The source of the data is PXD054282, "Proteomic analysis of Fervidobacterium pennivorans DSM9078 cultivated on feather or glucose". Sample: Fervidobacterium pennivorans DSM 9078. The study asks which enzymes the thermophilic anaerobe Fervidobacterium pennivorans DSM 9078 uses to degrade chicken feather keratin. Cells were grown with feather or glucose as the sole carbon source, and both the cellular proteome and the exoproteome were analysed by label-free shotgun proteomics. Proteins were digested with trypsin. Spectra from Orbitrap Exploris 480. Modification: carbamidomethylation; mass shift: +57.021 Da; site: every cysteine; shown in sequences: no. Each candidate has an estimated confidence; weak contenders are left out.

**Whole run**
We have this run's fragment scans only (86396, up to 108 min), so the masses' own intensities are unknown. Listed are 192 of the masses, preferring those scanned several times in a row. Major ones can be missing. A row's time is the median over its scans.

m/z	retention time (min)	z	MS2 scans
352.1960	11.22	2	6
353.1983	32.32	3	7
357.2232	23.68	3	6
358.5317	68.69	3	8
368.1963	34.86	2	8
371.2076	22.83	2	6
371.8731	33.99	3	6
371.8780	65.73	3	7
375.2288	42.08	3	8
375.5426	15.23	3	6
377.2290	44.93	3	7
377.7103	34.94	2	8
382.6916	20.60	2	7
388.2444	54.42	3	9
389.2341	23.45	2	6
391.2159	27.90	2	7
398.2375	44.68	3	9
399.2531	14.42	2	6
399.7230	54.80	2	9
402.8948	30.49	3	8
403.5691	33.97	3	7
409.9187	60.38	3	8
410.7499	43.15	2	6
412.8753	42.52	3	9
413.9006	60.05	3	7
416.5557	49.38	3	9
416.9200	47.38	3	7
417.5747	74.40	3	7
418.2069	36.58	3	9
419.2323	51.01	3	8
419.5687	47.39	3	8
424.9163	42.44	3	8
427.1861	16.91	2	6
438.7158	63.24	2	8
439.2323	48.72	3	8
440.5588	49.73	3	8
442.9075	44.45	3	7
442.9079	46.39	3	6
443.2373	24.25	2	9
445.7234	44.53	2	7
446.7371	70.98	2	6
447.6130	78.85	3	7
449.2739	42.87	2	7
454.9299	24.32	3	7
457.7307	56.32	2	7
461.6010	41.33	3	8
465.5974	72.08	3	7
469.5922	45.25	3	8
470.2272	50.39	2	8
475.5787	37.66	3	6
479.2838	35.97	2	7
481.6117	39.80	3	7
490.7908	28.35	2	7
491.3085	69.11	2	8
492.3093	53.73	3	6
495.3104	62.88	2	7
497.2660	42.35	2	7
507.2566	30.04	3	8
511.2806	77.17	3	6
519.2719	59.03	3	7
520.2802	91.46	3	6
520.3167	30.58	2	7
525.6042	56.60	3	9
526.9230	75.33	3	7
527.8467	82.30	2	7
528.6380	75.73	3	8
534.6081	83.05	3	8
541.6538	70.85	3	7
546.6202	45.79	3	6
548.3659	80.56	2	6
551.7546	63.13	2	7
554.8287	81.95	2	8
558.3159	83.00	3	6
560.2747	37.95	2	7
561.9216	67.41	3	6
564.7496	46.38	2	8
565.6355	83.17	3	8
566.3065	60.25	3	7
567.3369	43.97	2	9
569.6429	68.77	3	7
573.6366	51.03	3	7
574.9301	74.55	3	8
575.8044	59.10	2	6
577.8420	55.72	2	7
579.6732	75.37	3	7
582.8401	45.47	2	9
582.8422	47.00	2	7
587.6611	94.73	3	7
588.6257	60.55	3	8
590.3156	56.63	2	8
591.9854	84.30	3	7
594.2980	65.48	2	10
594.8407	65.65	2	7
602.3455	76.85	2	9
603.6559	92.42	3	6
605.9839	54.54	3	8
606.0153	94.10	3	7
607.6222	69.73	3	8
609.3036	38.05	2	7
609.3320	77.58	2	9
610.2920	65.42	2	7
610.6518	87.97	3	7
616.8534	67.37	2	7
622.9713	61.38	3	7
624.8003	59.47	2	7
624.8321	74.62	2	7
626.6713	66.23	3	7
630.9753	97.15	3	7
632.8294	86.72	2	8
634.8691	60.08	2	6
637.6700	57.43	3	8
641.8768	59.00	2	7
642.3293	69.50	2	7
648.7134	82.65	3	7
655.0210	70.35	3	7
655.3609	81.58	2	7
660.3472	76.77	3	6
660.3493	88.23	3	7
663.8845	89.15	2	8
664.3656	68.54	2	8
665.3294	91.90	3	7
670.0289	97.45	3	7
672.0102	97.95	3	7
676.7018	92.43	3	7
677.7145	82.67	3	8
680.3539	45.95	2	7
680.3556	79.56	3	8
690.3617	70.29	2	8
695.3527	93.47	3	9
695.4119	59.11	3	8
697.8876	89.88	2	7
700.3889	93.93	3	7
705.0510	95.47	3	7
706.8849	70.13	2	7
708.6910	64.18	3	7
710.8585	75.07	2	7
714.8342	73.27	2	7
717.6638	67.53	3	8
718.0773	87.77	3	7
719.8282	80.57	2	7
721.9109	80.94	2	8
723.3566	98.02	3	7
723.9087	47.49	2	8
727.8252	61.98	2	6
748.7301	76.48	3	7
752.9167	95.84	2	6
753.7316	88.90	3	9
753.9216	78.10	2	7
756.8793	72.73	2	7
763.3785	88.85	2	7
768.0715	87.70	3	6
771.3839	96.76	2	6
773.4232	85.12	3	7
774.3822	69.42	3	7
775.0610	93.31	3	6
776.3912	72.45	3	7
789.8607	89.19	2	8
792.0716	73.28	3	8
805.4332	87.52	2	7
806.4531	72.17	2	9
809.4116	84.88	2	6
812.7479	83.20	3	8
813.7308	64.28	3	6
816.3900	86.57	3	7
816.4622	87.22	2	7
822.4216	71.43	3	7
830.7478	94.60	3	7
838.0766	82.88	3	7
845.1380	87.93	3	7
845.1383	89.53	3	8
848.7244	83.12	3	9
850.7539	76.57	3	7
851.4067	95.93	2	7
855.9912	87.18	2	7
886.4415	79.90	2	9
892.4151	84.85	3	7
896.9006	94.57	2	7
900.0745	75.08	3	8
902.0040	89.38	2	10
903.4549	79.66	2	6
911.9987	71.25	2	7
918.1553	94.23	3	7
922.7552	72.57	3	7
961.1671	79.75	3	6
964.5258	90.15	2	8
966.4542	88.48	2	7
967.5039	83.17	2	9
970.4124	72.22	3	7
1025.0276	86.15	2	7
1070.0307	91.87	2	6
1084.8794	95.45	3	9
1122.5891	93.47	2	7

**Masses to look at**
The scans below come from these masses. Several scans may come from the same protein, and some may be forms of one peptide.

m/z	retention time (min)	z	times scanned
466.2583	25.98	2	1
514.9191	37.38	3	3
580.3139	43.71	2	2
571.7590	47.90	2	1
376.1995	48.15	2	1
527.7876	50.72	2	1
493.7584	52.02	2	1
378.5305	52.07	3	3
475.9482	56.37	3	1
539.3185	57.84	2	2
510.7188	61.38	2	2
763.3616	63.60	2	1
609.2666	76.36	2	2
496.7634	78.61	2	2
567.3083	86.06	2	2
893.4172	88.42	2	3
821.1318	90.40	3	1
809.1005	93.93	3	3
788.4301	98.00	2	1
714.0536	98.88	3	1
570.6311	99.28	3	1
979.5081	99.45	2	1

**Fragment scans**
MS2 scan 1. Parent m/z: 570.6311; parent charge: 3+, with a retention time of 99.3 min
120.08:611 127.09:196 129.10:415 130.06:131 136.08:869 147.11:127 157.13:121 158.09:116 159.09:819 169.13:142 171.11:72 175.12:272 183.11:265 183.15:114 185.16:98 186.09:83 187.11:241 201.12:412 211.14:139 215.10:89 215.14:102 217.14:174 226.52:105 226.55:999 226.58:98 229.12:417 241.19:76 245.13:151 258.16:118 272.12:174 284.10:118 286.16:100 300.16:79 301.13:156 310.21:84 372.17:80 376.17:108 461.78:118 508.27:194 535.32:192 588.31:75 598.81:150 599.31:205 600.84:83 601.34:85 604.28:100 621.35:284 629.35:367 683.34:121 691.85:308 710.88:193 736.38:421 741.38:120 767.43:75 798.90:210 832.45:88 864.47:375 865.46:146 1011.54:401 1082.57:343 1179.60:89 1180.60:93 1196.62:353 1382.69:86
Best hit: LDVWNAFKDIFWR
Assignment confidence: 0.99
Source protein: ABC-type dipeptide/oligopeptide/nickel transport system, permease component (Ferpe_1838, H9UEE6)
Matched peaks: 120.08 is imm. F | 158.09 is y1-NH3 | 159.09 is imm. W | 175.12 is y1 | 186.09 is internal-NA | 187.11 is internal-DV-CO | 201.12 is a2 | 215.10 is internal-DV | 229.12 is b2 | 258.16 is internal-VW-CO | 286.16 is internal-VW | 301.13 is internal-WN | 372.17 is internal-WNA | 508.27 is y3 | 598.81 is y9^2 | 599.31 is y9^2+i | 621.35 is y4 | 683.34 is y10-NH3^2 | 691.85 is y10^2 | 736.38 is y5 | 741.38 is y11^2 | 798.90 is y12^2 | 864.47 is y6 | 1011.54 is y7 | 1082.57 is y8 | 1179.60 is y9-NH3 | 1180.60 is y9-NH3+i | 1196.62 is y9 | 1382.69 is y10

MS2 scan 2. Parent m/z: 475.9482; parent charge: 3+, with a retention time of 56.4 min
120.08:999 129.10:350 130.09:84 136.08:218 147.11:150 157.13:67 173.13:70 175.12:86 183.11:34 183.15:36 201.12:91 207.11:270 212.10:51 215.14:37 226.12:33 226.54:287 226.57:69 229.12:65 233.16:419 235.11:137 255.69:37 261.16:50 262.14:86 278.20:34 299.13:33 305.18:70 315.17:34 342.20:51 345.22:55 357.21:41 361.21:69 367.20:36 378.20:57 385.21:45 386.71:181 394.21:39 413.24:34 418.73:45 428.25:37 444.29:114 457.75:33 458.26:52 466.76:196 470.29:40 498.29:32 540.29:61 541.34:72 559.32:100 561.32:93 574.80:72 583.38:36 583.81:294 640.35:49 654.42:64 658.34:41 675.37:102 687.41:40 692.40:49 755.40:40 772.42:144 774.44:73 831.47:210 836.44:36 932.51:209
Best hit: LKDLLAPNSLVDK
Assignment confidence: 0.99
Source protein: Uncharacterized protein (Ferpe_1292, H9UCX9)
Matched peaks: 129.10 is y1-H2O | 130.09 is y1-NH3 | 147.11 is y1 | 262.14 is y2 | 357.21 is b3 | 361.21 is y3 | 386.71 is y7^2 | 470.29 is b4 | 561.32 is y5 | 583.38 is b5 | 654.42 is b6 | 658.34 is y6-NH3 | 675.37 is y6 | 755.40 is y7-NH3 | 772.42 is y7
Probably mixed in: FISFTGSKDVGLR (3+, m/z 476.26): 175.12 is y1 | 261.16 is b2 | 345.22 is y3 | 444.29 is y4 | 559.32 is y5 | 687.41 is y6 | 774.44 is y7 | 831.47 is y8 | 932.51 is y9

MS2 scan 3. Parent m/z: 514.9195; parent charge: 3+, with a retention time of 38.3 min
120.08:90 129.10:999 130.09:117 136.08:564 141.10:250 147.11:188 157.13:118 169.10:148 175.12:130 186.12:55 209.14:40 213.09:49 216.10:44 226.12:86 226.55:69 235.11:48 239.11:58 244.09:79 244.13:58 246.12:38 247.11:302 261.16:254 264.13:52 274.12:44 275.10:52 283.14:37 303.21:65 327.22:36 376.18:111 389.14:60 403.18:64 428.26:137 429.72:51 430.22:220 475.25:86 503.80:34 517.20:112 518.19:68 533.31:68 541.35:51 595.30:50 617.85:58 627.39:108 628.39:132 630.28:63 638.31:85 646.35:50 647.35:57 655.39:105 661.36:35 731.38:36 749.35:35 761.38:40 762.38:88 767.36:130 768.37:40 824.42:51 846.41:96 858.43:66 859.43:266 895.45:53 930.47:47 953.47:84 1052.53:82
Best hit: QYNELKEYVDNK
Assignment confidence: 0.99
Source protein: Uncharacterized protein (Ferpe_1292, H9UCX9)
Matched peaks: 129.10 is y1-H2O | 130.09 is y1-NH3 | 136.08 is imm. Y | 147.11 is y1 | 244.13 is y2-NH3 | 261.16 is y2 | 264.13 is a2 | 274.12 is b2-H2O | 275.10 is b2-NH3 | 376.18 is y3 | 389.14 is b3-NH3 | 475.25 is y4 | 517.20 is b4-H2O | 518.19 is b4-NH3 | 638.31 is y5 | 749.35 is y6-H2O | 767.36 is y6 | 895.45 is y7

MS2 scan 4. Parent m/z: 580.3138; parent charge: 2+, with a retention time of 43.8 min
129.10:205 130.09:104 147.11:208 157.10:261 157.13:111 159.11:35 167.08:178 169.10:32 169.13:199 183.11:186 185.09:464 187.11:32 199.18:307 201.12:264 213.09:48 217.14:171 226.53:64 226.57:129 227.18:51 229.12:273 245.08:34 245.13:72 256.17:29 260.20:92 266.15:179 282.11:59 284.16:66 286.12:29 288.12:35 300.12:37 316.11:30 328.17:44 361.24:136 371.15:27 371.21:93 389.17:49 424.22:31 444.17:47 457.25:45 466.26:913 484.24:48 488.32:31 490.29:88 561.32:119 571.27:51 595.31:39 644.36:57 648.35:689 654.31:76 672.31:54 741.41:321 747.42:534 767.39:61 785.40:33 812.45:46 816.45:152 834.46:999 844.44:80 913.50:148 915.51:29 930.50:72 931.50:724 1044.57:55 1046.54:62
Best hit: LDPSVSAETLK
Assignment confidence: 0.99
Source protein: ABC-type dipeptide/oligopeptide/nickel transport system, permease component (Ferpe_1838, H9UEE6)
Matched peaks: 129.10 is y1-H2O | 130.09 is y1-NH3 | 147.11 is y1 | 157.10 is internal-PS-CO | 159.11 is internal-SV-CO | 167.08 is internal-PS-H2O | 169.10 is internal-SV-H2O | 185.09 is internal-PS | 187.11 is internal-SV | 201.12 is a2 | 213.09 is internal-DP | 229.12 is b2 | 260.20 is y2 | 266.15 is internal-PSV-H2O | 282.11 is internal-DPS-H2O | 284.16 is internal-PSV | 288.12 is internal-SAE | 300.12 is internal-DPS | 361.24 is y3 | 389.17 is internal-SAET | 457.25 is y9-H2O^2 | 466.26 is y9^2 | 490.29 is y4 | 561.32 is y5 | 571.27 is internal-PSVSAE | 648.35 is y6 | 747.42 is y7 | 816.45 is y8-H2O | 834.46 is y8 | 913.50 is y9-H2O | 931.50 is y9 | 1046.54 is y10

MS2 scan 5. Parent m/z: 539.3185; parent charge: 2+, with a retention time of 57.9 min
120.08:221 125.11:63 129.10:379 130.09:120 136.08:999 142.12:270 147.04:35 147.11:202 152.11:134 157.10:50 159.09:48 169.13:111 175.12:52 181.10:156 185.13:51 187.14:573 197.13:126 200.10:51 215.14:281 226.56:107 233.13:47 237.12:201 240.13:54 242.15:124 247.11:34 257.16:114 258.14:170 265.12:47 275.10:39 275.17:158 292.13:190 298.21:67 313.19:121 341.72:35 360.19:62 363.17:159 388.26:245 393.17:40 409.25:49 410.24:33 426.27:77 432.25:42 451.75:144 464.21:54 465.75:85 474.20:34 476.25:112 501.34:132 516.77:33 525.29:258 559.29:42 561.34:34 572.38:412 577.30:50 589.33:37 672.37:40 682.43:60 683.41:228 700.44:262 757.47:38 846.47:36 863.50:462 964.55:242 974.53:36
Best hit: LTYQALLQK
Assignment confidence: 0.99
Source protein: ABC-type dipeptide/oligopeptide/nickel transport system, permease component (Ferpe_1838, H9UEE6)
Matched peaks: 129.10 is y1-H2O | 130.09 is y1-NH3 | 136.08 is imm. Y | 147.11 is y1 | 185.13 is internal-AL | 187.14 is a2 | 197.13 is b2-H2O | 200.10 is internal-QA | 215.14 is b2 | 237.12 is internal-TY-CO | 242.15 is internal-LQ | 247.11 is internal-TY-H2O | 257.16 is y2-H2O | 258.14 is y2-NH3 | 265.12 is internal-TY | 275.17 is y2 | 292.13 is internal-YQ | 298.21 is internal-ALL | 313.19 is internal-QAL | 360.19 is b3-H2O | 363.17 is internal-YQA | 388.26 is y3 | 393.17 is internal-TYQ | 426.27 is internal-QALL | 432.25 is y7^2 | 464.21 is internal-TYQA | 476.25 is internal-YQAL | 501.34 is y4 | 559.29 is b5-H2O | 572.38 is y5 | 577.30 is b5 | 672.37 is b6-H2O | 683.41 is y6-NH3 | 700.44 is y6 | 846.47 is y7-NH3 | 863.50 is y7 | 964.55 is y8

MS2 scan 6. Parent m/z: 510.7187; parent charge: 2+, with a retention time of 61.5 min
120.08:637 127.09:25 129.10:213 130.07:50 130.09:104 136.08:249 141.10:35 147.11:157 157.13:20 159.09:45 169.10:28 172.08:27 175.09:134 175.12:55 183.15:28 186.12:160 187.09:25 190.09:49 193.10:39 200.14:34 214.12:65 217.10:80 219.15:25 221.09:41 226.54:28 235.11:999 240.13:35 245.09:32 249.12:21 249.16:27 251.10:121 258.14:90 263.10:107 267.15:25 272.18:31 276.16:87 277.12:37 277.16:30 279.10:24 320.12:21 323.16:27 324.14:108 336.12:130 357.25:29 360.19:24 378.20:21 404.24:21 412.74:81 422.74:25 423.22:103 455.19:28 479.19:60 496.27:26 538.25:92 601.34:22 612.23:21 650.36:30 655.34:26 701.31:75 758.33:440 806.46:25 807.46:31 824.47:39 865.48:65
Best hit: DFGYDFEK
Assignment confidence: 0.99
Source protein: Uncharacterized protein (Ferpe_1292, H9UCX9)
Matched peaks: 120.08 is imm. F | 129.10 is y1-H2O | 130.09 is y1-NH3 | 136.08 is imm. Y | 147.11 is y1 | 193.10 is internal-GY-CO | 221.09 is internal-GY | 235.11 is a2 | 245.09 is b2-H2O | 249.12 is internal-FE-CO | 251.10 is internal-YD-CO | 258.14 is y2-H2O | 263.10 is b2 | 276.16 is y2 | 277.12 is internal-FE | 279.10 is internal-YD | 320.12 is b3 | 336.12 is internal-GYD | 423.22 is y3 | 538.25 is y4 | 701.31 is y5 | 758.33 is y6

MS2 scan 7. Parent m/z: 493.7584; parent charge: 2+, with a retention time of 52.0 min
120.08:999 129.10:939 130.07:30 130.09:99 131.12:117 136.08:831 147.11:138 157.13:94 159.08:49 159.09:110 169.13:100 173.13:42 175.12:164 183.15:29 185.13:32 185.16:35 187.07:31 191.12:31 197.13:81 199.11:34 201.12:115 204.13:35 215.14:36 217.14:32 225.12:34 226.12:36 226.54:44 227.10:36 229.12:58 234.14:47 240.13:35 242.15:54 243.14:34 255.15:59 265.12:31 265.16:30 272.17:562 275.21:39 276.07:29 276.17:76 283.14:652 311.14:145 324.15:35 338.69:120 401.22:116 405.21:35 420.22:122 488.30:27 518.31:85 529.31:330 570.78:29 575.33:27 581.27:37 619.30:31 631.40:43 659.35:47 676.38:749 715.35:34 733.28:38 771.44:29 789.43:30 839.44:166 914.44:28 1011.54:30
Best hit: FYFKEPR
Assignment confidence: 0.99
Source protein: Uncharacterized protein (Ferpe_1292, H9UCX9)
Matched peaks: 120.08 is imm. F | 136.08 is imm. Y | 175.12 is y1 | 199.11 is internal-EP-CO | 227.10 is internal-EP | 255.15 is y2-NH3 | 265.16 is y4^2 | 272.17 is y2 | 276.17 is internal-FK | 283.14 is a2 | 311.14 is b2 | 338.69 is y5^2 | 401.22 is y3 | 405.21 is internal-FKE | 420.22 is y6^2 | 529.31 is y4 | 659.35 is y5-NH3 | 676.38 is y5 | 715.35 is b5 | 839.44 is y6

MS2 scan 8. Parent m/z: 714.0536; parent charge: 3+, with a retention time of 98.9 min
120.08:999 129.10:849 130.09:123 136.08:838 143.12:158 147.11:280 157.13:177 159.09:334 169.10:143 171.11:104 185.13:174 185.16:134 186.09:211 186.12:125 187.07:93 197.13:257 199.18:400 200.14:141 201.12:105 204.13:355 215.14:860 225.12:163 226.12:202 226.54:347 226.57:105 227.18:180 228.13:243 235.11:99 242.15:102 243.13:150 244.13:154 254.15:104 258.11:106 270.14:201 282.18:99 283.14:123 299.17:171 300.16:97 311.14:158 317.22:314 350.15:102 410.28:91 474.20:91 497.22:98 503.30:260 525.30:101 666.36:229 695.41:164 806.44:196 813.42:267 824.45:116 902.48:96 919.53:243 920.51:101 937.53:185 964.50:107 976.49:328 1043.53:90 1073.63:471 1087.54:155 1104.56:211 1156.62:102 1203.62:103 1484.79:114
Best hit: ELGLDKPAIVQYFYWLGK
Assignment confidence: 0.99
Source protein: ABC-type dipeptide/oligopeptide/nickel transport system, permease component (Ferpe_1838, H9UEE6)
Matched peaks: 120.08 is imm. F | 129.10 is y1-H2O | 130.09 is y1-NH3 | 136.08 is imm. Y | 143.12 is internal-LG-CO | 147.11 is y1 | 157.13 is internal-AI-CO | 159.09 is imm. W | 169.10 is internal-PA | 171.11 is internal-LG | 185.13 is internal-AI | 186.12 is y2-H2O | 200.14 is internal-VQ-CO | 204.13 is y2 | 215.14 is a2 | 225.12 is b2-H2O | 228.13 is internal-VQ | 243.13 is b2 | 244.13 is internal-DK | 282.18 is internal-PAI | 283.14 is internal-YF-CO | 300.16 is b3 | 311.14 is internal-YF | 317.22 is y3 | 350.15 is internal-YW | 410.28 is internal-KPAI | 474.20 is internal-YFY | 497.22 is internal-FYW | 503.30 is y4 | 666.36 is y5 | 806.44 is b8-H2O | 813.42 is y6 | 824.45 is b8 | 919.53 is b9-H2O | 920.51 is b9-NH3 | 937.53 is b9 | 976.49 is y7 | 1087.54 is y8-NH3 | 1104.56 is y8 | 1203.62 is y9 | 1484.79 is y12

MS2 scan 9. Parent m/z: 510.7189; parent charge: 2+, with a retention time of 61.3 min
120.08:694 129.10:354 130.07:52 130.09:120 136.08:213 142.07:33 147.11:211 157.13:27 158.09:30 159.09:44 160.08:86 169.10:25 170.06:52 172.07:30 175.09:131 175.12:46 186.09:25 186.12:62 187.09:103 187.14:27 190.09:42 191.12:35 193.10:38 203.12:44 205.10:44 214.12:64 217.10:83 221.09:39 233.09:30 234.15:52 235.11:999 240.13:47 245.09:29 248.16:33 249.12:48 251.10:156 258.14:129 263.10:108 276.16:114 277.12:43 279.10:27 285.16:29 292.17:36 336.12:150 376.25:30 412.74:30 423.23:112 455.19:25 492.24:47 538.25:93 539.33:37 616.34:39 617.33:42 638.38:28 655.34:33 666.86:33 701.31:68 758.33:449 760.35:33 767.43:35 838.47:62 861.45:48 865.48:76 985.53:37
The same precursor as scan 6 and at about the same time. Recurring here: that scan's b2, y1, y2, y3, y4, y5 and y6.
Best hit: DFGYDFEK
Assignment confidence: 0.99
Source protein: Uncharacterized protein (Ferpe_1292, H9UCX9)
Matched peaks: 120.08 is imm. F | 129.10 is y1-H2O | 130.09 is y1-NH3 | 136.08 is imm. Y | 147.11 is y1 | 193.10 is internal-GY-CO | 221.09 is internal-GY | 235.11 is a2 | 245.09 is b2-H2O | 249.12 is internal-FE-CO | 251.10 is internal-YD-CO | 258.14 is y2-H2O | 263.10 is b2 | 276.16 is y2 | 277.12 is internal-FE | 279.10 is internal-YD | 336.12 is internal-GYD | 423.23 is y3 | 538.25 is y4 | 701.31 is y5 | 758.33 is y6
Probably mixed in: MMVNAFAEVYKTK (3+, m/z 511.26): 248.16 is y2 | 376.25 is y3 | 638.38 is y5 | 767.43 is y6 | 838.47 is y7 | 985.53 is y8

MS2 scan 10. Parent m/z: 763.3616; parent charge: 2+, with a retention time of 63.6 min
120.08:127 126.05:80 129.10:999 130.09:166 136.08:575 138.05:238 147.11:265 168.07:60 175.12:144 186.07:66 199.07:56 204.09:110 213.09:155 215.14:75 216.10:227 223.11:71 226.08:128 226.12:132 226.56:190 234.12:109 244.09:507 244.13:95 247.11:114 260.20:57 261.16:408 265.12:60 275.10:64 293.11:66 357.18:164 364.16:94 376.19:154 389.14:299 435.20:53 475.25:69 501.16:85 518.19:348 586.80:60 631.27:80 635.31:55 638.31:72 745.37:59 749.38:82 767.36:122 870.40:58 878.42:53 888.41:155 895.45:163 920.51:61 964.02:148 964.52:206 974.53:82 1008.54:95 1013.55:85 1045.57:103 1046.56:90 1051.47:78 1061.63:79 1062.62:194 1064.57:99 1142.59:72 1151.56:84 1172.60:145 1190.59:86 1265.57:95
Relative to scan 3, the neutral mass is about 17.03 Da lighter. Recurring here: that scan's y1, y2, y3, y4, y5, y6 and y7.
Best hit: (pyro)-QYNELKEYVDNK
Assignment confidence: 0.99
Source protein: Uncharacterized protein (Ferpe_1292, H9UCX9)
Matched peaks: 129.10 is y1-H2O | 130.09 is y1-NH3 | 136.08 is imm. Y | 147.11 is y1 | 244.13 is y2-NH3 | 247.11 is a2 | 261.16 is y2 | 275.10 is b2 | 357.18 is internal-NEL | 376.19 is y3 | 389.14 is b3 | 475.25 is y4 | 501.16 is b4-NH3 | 518.19 is b4 | 631.27 is b5 | 638.31 is y5 | 767.36 is y6 | 870.40 is b7-H2O | 878.42 is y7-NH3 | 888.41 is b7 | 895.45 is y7 | 1008.54 is y8 | 1051.47 is b8 | 1265.57 is b10

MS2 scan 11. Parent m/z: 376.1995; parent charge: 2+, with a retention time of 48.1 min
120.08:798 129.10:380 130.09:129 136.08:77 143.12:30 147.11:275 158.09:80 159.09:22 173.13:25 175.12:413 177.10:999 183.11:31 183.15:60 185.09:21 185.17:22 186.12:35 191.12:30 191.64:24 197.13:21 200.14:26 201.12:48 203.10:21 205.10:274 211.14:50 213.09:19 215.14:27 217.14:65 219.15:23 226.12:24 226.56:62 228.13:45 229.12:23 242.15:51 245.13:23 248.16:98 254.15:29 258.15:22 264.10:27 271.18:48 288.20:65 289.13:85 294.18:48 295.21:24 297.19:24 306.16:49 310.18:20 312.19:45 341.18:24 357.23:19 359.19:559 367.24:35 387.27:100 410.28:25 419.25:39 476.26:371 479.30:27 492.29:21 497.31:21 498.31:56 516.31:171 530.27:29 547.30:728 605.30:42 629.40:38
Best hit: GFAGLMR
Assignment confidence: 0.98
Source protein: ABC-type dipeptide/oligopeptide/nickel transport system, permease component (Ferpe_1838, H9UEE6)
Matched peaks: 120.08 is imm. F | 158.09 is y1-NH3 | 175.12 is y1 | 177.10 is a2 | 205.10 is b2 | 217.14 is internal-LM-CO | 242.15 is internal-AGL | 245.13 is internal-LM | 289.13 is y2-NH3 | 306.16 is y2 | 419.25 is y3 | 476.26 is y4 | 530.27 is y5-NH3 | 547.30 is y5

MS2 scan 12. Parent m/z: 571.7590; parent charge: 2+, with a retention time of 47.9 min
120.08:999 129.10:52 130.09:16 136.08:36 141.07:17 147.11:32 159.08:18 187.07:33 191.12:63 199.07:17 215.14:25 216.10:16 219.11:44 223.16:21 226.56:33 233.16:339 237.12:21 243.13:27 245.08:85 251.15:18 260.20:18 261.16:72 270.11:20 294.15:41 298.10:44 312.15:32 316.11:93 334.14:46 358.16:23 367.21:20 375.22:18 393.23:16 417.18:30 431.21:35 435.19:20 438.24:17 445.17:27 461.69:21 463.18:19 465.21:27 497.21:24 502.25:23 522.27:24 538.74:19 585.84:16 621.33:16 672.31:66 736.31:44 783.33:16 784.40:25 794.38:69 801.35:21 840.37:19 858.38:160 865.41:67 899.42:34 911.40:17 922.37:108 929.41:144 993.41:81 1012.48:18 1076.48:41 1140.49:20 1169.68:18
Best hit: NEDYVEFAR
Assignment confidence: 0.70
Source protein: ABC-type dipeptide/oligopeptide/nickel transport system, permease component (Ferpe_1838, H9UEE6), if the peptide is right
Matched peaks: 120.08 is imm. F | 136.08 is imm. Y | 216.10 is a2 | 393.23 is y3 | 522.27 is y4 | 621.33 is y5 | 784.40 is y6 | 899.42 is y7

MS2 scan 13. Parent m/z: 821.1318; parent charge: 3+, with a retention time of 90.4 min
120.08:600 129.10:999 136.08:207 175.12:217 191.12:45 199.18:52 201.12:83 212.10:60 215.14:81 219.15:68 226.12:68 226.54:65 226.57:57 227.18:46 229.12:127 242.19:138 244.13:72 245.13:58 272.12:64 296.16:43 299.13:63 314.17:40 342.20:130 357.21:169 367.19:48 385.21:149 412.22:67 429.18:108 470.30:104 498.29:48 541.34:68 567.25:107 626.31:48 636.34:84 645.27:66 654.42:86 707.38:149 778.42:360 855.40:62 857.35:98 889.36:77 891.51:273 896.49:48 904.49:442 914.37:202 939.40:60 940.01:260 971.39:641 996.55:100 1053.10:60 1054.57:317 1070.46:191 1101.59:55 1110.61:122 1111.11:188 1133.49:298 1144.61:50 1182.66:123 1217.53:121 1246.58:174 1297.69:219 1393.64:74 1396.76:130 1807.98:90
Relative to scan 2, this peptide measures about 1035.55 Da heavier. The peaks in common include scan 2's b3, b4 and b6. Moved by the same mass, divided by the ion's charge: that scan's y1 to 1182.66 (y10 here), y2 to 1297.69 (y11 here), y3 to 1396.76 (y12 here), y7 to 1807.98 (y16 here), y7^2 to 904.49 (y16^2 here).
Best hit: LKDLLAPNSLVDKYIAAANYLR
Assignment confidence: 0.99
Source protein: Uncharacterized protein (Ferpe_1292, H9UCX9)
Matched peaks: 136.08 is imm. Y | 175.12 is y1 | 242.19 is b2 | 299.13 is internal-PNS | 342.20 is internal-DLL | 357.21 is b3 | 412.22 is internal-PNSL | 470.30 is b4 | 636.34 is y5 | 654.42 is b6 | 707.38 is y6 | 778.42 is y7 | 891.51 is y8 | 904.49 is y16^2 | 940.01 is y17^2 | 996.55 is y18^2 | 1053.10 is y19^2 | 1054.57 is y9 | 1101.59 is y20-H2O^2 | 1110.61 is y20^2 | 1111.11 is y20^2+i | 1182.66 is y10 | 1297.69 is y11 | 1396.76 is y12 | 1807.98 is y16

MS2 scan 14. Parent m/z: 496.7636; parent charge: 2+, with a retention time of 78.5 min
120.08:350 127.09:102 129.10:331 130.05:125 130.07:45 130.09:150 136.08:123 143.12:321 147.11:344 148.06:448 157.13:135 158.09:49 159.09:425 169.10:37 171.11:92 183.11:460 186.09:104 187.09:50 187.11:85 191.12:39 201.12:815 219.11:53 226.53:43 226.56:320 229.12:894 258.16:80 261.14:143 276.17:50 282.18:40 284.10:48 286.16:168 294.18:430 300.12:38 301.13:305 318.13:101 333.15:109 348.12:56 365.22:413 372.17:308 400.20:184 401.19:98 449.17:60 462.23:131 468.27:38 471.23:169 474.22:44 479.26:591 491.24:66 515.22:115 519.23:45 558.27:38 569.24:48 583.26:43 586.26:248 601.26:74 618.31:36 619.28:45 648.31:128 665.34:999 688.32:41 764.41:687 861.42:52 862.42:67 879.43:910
Against scan 1, this peptide measures about 717.36 Da lighter. Recurring here: scan 1's b2. Moved by the same mass: that scan's y6 to 147.11 (y1 here), y7 to 294.18 (y2 here), y8 to 365.22 (y3 here), y9 to 479.26 (y4 here), y10 to 665.34 (y5 here).
Best hit: LDVWNAFK
Assignment confidence: 0.99
Source protein: ABC-type dipeptide/oligopeptide/nickel transport system, permease component (Ferpe_1838, H9UEE6)
Matched peaks: 120.08 is imm. F | 129.10 is y1-H2O | 130.09 is y1-NH3 | 147.11 is y1 | 158.09 is internal-NA-CO | 159.09 is imm. W | 186.09 is internal-NA | 191.12 is internal-AF-CO | 201.12 is a2 | 219.11 is internal-AF | 229.12 is b2 | 258.16 is internal-VW-CO | 276.17 is y2-H2O | 286.16 is internal-VW | 294.18 is y2 | 301.13 is internal-WN | 333.15 is internal-NAF | 365.22 is y3 | 372.17 is internal-WNA | 400.20 is internal-VWN | 462.23 is y4-NH3 | 471.23 is internal-VWNA | 479.26 is y4 | 515.22 is internal-DVWN | 519.23 is internal-WNAF | 648.31 is y5-NH3 | 665.34 is y5 | 764.41 is y6 | 861.42 is y7-H2O | 879.43 is y7

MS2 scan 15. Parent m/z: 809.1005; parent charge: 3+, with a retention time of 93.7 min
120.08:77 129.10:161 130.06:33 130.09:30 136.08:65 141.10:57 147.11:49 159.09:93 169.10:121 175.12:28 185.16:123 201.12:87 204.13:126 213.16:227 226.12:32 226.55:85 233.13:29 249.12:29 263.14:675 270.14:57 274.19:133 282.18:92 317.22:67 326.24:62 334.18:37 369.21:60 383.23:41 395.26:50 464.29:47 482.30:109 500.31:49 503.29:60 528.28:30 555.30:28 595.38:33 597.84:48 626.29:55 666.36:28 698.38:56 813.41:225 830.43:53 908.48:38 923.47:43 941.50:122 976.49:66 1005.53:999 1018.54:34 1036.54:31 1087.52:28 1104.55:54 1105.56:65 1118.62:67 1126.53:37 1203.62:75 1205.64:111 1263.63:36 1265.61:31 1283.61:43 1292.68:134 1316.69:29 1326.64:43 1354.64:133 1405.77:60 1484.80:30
Against scan 8, this peptide measures about 285.14 Da heavier. The peaks in common include scan 8's y2, y3, y4, y5, y7, y8, y9 and y12. Moved by the same mass: that scan's b2 to 528.28 (b4 here).
Best hit: ERELGLDKPAIVQYFYWLGK
Assignment confidence: 0.99
Source protein: ABC-type dipeptide/oligopeptide/nickel transport system, permease component (Ferpe_1838, H9UEE6)
Matched peaks: 120.08 is imm. F | 129.10 is y1-H2O | 130.09 is y1-NH3 | 136.08 is imm. Y | 147.11 is y1 | 159.09 is imm. W | 204.13 is y2 | 282.18 is internal-PAI | 317.22 is y3 | 503.29 is y4 | 528.28 is b4 | 555.30 is b10^2 | 666.36 is y5 | 698.38 is b6 | 813.41 is b7 | 941.50 is b8 | 976.49 is y7 | 1087.52 is y8-NH3 | 1104.55 is y8 | 1105.56 is y8+i | 1203.62 is y9 | 1205.64 is b11-NH3 | 1316.69 is y10 | 1484.80 is y12

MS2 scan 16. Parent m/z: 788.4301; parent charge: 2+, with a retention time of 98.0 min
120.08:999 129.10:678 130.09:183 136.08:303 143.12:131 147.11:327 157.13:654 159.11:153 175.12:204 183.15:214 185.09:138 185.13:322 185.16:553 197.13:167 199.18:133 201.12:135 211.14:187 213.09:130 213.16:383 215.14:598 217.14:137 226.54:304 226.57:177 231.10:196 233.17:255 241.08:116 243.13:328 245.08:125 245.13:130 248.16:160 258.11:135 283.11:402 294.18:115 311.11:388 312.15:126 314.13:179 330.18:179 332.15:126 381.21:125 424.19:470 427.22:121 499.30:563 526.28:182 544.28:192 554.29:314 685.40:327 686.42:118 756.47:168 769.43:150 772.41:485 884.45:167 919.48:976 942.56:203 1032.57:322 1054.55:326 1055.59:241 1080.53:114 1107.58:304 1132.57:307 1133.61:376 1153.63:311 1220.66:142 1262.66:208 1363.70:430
Best hit: VITETIFSWPGLGR
Assignment confidence: 0.99
Source protein: ABC-type dipeptide/oligopeptide/nickel transport system, permease component (Ferpe_1838, H9UEE6)
Matched peaks: 120.08 is imm. F | 175.12 is y1 | 185.16 is a2 | 213.16 is b2 | 499.30 is y5 | 526.28 is b5-H2O | 772.41 is y7 | 919.48 is y8 | 1032.57 is y9 | 1133.61 is y10 | 1262.66 is y11 | 1363.70 is y12

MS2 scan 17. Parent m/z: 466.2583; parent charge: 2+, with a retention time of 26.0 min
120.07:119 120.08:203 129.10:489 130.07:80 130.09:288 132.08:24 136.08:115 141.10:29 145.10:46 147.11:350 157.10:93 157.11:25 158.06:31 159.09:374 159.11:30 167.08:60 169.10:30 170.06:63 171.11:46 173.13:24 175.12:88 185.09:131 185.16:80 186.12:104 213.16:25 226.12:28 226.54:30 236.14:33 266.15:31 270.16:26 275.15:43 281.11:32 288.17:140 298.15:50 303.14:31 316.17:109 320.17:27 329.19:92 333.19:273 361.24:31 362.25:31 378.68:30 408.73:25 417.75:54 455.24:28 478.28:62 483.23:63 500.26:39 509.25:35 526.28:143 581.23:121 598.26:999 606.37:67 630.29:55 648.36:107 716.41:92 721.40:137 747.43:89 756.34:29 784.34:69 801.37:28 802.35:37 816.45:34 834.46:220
Relative to scan 4, this peptide measures about 228.11 Da lighter. Shared peaks include that scan's y1, y3, y6, y7 and y8.
Best hit: PSVSAETLK
Assignment confidence: 0.99
Source protein: ABC-type dipeptide/oligopeptide/nickel transport system, permease component (Ferpe_1838, H9UEE6)
Matched peaks: 129.10 is y1-H2O | 130.09 is y1-NH3 | 147.11 is y1 | 157.10 is a2 | 167.08 is b2-H2O | 185.09 is b2 | 266.15 is b3-H2O | 316.17 is y6-NH3^2 | 361.24 is y3 | 648.36 is y6 | 747.43 is y7 | 816.45 is y8-H2O | 834.46 is y8

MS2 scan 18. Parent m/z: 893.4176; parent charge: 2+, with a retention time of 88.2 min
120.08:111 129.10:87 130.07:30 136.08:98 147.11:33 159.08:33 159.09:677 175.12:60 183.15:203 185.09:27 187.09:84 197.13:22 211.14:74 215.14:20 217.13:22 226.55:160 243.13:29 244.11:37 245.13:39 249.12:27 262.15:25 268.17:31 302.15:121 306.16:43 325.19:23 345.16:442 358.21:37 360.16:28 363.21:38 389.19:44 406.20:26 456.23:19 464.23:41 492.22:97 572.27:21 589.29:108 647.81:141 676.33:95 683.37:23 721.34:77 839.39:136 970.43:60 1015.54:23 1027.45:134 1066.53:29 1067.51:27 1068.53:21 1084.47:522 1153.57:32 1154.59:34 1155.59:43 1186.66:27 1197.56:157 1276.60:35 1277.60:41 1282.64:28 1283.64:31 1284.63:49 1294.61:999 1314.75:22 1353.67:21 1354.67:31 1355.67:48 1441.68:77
Best hit: TGWFPIGGMYSPETSR
Assignment confidence: 0.99
Source protein: ABC-type dipeptide/oligopeptide/nickel transport system, permease component (Ferpe_1838, H9UEE6)
Matched peaks: 120.08 is imm. F | 136.08 is imm. Y | 159.08 is b2 | 159.09 is imm. W | 175.12 is y1 | 183.15 is internal-PI-CO | 185.09 is internal-SP | 211.14 is internal-PI | 217.13 is internal-FP-CO | 244.11 is internal-GW | 245.13 is internal-FP | 262.15 is y2 | 268.17 is internal-PIG | 325.19 is internal-PIGG | 345.16 is b3 | 358.21 is internal-FPI | 456.23 is internal-PIGGM | 464.23 is a4 | 492.22 is b4 | 572.27 is y5-NH3 | 589.29 is y5 | 647.81 is y12^2 | 676.33 is y6 | 721.34 is y13^2 | 839.39 is y7 | 970.43 is y8 | 1027.45 is y9 | 1084.47 is y10 | 1441.68 is y13

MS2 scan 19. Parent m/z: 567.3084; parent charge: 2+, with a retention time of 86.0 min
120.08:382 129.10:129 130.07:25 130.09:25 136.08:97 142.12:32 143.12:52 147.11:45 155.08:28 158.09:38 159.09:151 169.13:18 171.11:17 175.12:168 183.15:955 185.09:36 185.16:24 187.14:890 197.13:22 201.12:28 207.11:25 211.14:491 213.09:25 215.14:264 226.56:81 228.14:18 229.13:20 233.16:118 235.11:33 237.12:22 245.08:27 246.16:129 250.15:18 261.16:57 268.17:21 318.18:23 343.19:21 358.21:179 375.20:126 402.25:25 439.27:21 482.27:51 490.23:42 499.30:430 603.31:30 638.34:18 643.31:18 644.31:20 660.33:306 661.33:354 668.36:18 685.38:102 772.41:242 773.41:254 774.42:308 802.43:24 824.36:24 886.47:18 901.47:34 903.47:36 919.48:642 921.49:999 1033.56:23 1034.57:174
Relative to scan 16, this peptide measures about 442.24 Da lighter. Shared peaks include that scan's y1, y5, y7 and y8.
Best hit: TIFSWPGLGR
Assignment confidence: 0.99
Source protein: ABC-type dipeptide/oligopeptide/nickel transport system, permease component (Ferpe_1838, H9UEE6)
Matched peaks: 120.08 is imm. F | 158.09 is y1-NH3 | 159.09 is imm. W | 175.12 is y1 | 187.14 is a2 | 197.13 is b2-H2O | 215.14 is b2 | 228.14 is internal-GLG | 250.15 is y5^2 | 268.17 is internal-PGL | 343.19 is y6^2 | 402.25 is y4 | 482.27 is y5-NH3 | 499.30 is y5 | 668.36 is y6-NH3 | 685.38 is y6 | 772.41 is y7 | 901.47 is y8-H2O | 919.48 is y8

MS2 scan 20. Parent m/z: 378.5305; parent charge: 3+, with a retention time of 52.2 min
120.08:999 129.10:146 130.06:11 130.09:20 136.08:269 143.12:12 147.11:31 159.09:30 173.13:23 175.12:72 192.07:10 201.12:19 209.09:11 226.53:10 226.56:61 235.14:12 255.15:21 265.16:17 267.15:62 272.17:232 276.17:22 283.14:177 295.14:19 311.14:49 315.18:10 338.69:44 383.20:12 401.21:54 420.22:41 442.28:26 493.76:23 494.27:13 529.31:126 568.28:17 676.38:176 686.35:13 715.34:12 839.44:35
Relative to scan 7, the neutral mass is about 147.07 Da heavier. Shared peaks include that scan's y2, y3, y4, y4^2, y5, y5^2, y6 and y6^2.
Best hit: FFYFKEPR
Assignment confidence: 0.99
Source protein: Uncharacterized protein (Ferpe_1292, H9UCX9)
Matched peaks: 120.08 is imm. F | 136.08 is imm. Y | 175.12 is y1 | 255.15 is y2-NH3 | 265.16 is y4^2 | 267.15 is a2 | 272.17 is y2 | 276.17 is internal-FK | 283.14 is internal-FY-CO | 295.14 is b2 | 311.14 is internal-FY | 338.69 is y5^2 | 383.20 is y3-H2O | 401.21 is y3 | 420.22 is y6^2 | 493.76 is y7^2 | 529.31 is y4 | 568.28 is internal-YFKE | 676.38 is y5 | 839.44 is y6

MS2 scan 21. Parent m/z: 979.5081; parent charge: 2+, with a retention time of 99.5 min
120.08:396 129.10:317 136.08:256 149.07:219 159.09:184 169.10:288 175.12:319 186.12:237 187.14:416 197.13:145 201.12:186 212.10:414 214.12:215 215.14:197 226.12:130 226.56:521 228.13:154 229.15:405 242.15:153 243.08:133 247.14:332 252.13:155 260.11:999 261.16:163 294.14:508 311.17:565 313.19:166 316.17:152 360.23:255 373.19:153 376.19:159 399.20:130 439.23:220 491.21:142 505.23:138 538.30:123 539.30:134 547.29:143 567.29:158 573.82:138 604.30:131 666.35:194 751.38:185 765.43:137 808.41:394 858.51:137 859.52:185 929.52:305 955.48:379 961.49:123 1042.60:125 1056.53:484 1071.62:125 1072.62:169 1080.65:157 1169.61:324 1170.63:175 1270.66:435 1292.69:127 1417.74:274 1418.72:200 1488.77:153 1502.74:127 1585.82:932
Best hit: MQLPAFTLTFGGFAGLMR
Assignment confidence: 0.99
Source protein: ABC-type dipeptide/oligopeptide/nickel transport system, permease component (Ferpe_1838, H9UEE6)
Matched peaks: 120.08 is imm. F | 175.12 is y1 | 242.15 is internal-AGL | 243.08 is b2-NH3 | 260.11 is b2 | 316.17 is internal-PAF | 373.19 is b3 | 808.41 is y8 | 955.48 is y9 | 1056.53 is y10 | 1169.61 is y11 | 1270.66 is y12 | 1417.74 is y13 | 1488.77 is y14 | 1585.82 is y15

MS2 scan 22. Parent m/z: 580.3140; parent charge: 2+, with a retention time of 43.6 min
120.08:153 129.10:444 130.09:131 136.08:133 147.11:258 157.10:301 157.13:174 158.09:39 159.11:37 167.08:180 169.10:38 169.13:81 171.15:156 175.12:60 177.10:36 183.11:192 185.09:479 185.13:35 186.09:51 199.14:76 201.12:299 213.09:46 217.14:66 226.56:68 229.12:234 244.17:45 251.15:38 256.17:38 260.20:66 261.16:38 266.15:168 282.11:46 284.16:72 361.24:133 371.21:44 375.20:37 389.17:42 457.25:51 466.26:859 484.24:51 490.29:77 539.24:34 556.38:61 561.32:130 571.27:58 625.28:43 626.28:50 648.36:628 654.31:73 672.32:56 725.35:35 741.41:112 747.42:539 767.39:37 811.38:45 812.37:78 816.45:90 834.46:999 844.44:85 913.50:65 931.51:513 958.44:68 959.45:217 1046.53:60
The same precursor as scan 4 and at about the same time. Shared peaks include scan 4's y4, y5, y6, y7, y8, y9, y9^2 and y10.
Best hit: LDPSVSAETLK
Assignment confidence: 0.99
Source protein: ABC-type dipeptide/oligopeptide/nickel transport system, permease component (Ferpe_1838, H9UEE6)
Matched peaks: 129.10 is y1-H2O | 130.09 is y1-NH3 | 147.11 is y1 | 157.10 is internal-PS-CO | 167.08 is internal-PS-H2O | 185.09 is internal-PS | 201.12 is a2 | 213.09 is internal-DP | 229.12 is b2 | 260.20 is y2 | 266.15 is internal-PSV-H2O | 284.16 is internal-PSV | 361.24 is y3 | 389.17 is internal-SAET | 457.25 is y9-H2O^2 | 466.26 is y9^2 | 490.29 is y4 | 561.32 is y5 | 571.27 is internal-PSVSAE | 648.36 is y6 | 747.42 is y7 | 816.45 is y8-H2O | 834.46 is y8 | 913.50 is y9-H2O | 931.51 is y9 | 1046.53 is y10

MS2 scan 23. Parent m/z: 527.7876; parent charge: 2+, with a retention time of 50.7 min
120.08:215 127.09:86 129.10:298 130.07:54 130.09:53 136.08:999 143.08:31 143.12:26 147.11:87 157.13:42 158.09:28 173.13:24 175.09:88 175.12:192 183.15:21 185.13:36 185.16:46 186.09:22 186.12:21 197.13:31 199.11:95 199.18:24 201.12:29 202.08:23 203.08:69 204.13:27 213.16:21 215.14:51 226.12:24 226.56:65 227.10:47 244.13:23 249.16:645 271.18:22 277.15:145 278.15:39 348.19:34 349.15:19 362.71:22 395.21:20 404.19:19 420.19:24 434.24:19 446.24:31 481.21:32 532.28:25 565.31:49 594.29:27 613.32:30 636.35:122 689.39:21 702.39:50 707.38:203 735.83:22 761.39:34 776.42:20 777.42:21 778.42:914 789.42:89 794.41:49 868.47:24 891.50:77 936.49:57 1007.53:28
Compared with scan 13, the neutral mass is about 1406.81 Da lighter. Shared peaks include scan 13's y1, y5, y6, y7 and y8.
Best hit: YIAAANYLR
Assignment confidence: 0.99
Source protein: Uncharacterized protein (Ferpe_1292, H9UCX9)
Matched peaks: 136.08 is imm. Y | 143.08 is internal-AA | 157.13 is internal-IA-CO | 158.09 is y1-NH3 | 175.12 is y1 | 185.13 is internal-IA | 186.09 is internal-AN | 249.16 is a2 | 271.18 is y2-NH3 | 277.15 is b2 | 348.19 is b3 | 349.15 is internal-ANY | 420.19 is internal-AANY | 434.24 is y3-NH3 | 565.31 is y4 | 636.35 is y5 | 707.38 is y6 | 761.39 is y7-NH3 | 778.42 is y7 | 891.50 is y8
Probably mixed in: PEFSNAFSGLKNDR (3+, m/z 527.93): 227.10 is b2 | 404.19 is y3 | 532.28 is y4 | 702.39 is y6 | 789.42 is y7 | 936.49 is y8 | 1007.53 is y9

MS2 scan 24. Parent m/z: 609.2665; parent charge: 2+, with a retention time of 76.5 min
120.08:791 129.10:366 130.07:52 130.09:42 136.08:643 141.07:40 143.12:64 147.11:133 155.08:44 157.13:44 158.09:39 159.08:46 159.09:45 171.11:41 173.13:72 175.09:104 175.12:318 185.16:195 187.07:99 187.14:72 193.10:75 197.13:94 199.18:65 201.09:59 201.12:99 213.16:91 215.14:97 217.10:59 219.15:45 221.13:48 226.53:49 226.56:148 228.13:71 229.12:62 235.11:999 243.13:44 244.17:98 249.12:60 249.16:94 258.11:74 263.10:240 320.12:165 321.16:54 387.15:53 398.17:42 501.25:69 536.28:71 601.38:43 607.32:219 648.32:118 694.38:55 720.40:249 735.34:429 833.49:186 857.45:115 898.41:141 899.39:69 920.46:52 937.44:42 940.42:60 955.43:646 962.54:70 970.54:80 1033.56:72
Best hit: DFGYSFYYR
Assignment confidence: 0.99
Source protein: ABC-type dipeptide/oligopeptide/nickel transport system, permease component (Ferpe_1838, H9UEE6)
Matched peaks: 120.08 is imm. F | 136.08 is imm. Y | 158.09 is y1-NH3 | 175.12 is y1 | 235.11 is a2 | 263.10 is b2 | 320.12 is b3 | 398.17 is internal-YSF | 501.25 is y3 | 648.32 is y4 | 735.34 is y5 | 898.41 is y6 | 955.43 is y7

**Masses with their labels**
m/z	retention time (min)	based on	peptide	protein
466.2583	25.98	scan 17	PSVSAETLK	ABC-type dipeptide/oligopeptide/nickel transport system, permease component (H9UEE6)
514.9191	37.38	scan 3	QYNELKEYVDNK	Uncharacterized protein (H9UCX9)
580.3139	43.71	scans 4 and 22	LDPSVSAETLK	ABC-type dipeptide/oligopeptide/nickel transport system, permease component (H9UEE6)
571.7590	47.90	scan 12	NEDYVEFAR (uncertain)	ABC-type dipeptide/oligopeptide/nickel transport system, permease component (H9UEE6), if the peptide is right
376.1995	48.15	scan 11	GFAGLMR	ABC-type dipeptide/oligopeptide/nickel transport system, permease component (H9UEE6)
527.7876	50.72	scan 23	YIAAANYLR	Uncharacterized protein (H9UCX9)
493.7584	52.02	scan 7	FYFKEPR	Uncharacterized protein (H9UCX9)
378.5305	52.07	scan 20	FFYFKEPR	Uncharacterized protein (H9UCX9)
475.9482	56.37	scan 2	LKDLLAPNSLVDK	Uncharacterized protein (H9UCX9)
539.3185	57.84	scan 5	LTYQALLQK	ABC-type dipeptide/oligopeptide/nickel transport system, permease component (H9UEE6)
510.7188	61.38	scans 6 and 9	DFGYDFEK	Uncharacterized protein (H9UCX9)
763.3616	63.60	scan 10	(pyro)-QYNELKEYVDNK	Uncharacterized protein (H9UCX9)
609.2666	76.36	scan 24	DFGYSFYYR	ABC-type dipeptide/oligopeptide/nickel transport system, permease component (H9UEE6)
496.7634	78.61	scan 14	LDVWNAFK	ABC-type dipeptide/oligopeptide/nickel transport system, permease component (H9UEE6)
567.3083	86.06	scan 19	TIFSWPGLGR	ABC-type dipeptide/oligopeptide/nickel transport system, permease component (H9UEE6)
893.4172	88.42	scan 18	TGWFPIGGMYSPETSR	ABC-type dipeptide/oligopeptide/nickel transport system, permease component (H9UEE6)
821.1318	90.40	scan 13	LKDLLAPNSLVDKYIAAANYLR	Uncharacterized protein (H9UCX9)
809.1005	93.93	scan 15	ERELGLDKPAIVQYFYWLGK	ABC-type dipeptide/oligopeptide/nickel transport system, permease component (H9UEE6)
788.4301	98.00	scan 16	VITETIFSWPGLGR	ABC-type dipeptide/oligopeptide/nickel transport system, permease component (H9UEE6)
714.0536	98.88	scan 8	ELGLDKPAIVQYFYWLGK	ABC-type dipeptide/oligopeptide/nickel transport system, permease component (H9UEE6)
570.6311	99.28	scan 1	LDVWNAFKDIFWR	ABC-type dipeptide/oligopeptide/nickel transport system, permease component (H9UEE6)
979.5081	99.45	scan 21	MQLPAFTLTFGGFAGLMR	ABC-type dipeptide/oligopeptide/nickel transport system, permease component (H9UEE6)

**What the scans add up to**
- Scans 1, 4, 5, 8, 11, 14, 15, 16, 17, 18, 19, 21, 22 and 24: 13 peptides of ABC-type dipeptide/oligopeptide/nickel transport system, permease component (Ferpe_1838, H9UEE6). These scans cover residues 40-50, 53-72, 77-85, 159-205 and 262-284 of its 321 residues. Scan 12 may belong here too.
- Scans 2, 3, 6, 7, 9, 10, 13, 20 and 23: 7 peptides of Uncharacterized protein (Ferpe_1292, H9UCX9). These scans cover residues 44-55, 66-95 and 144-151 of its 213 residues.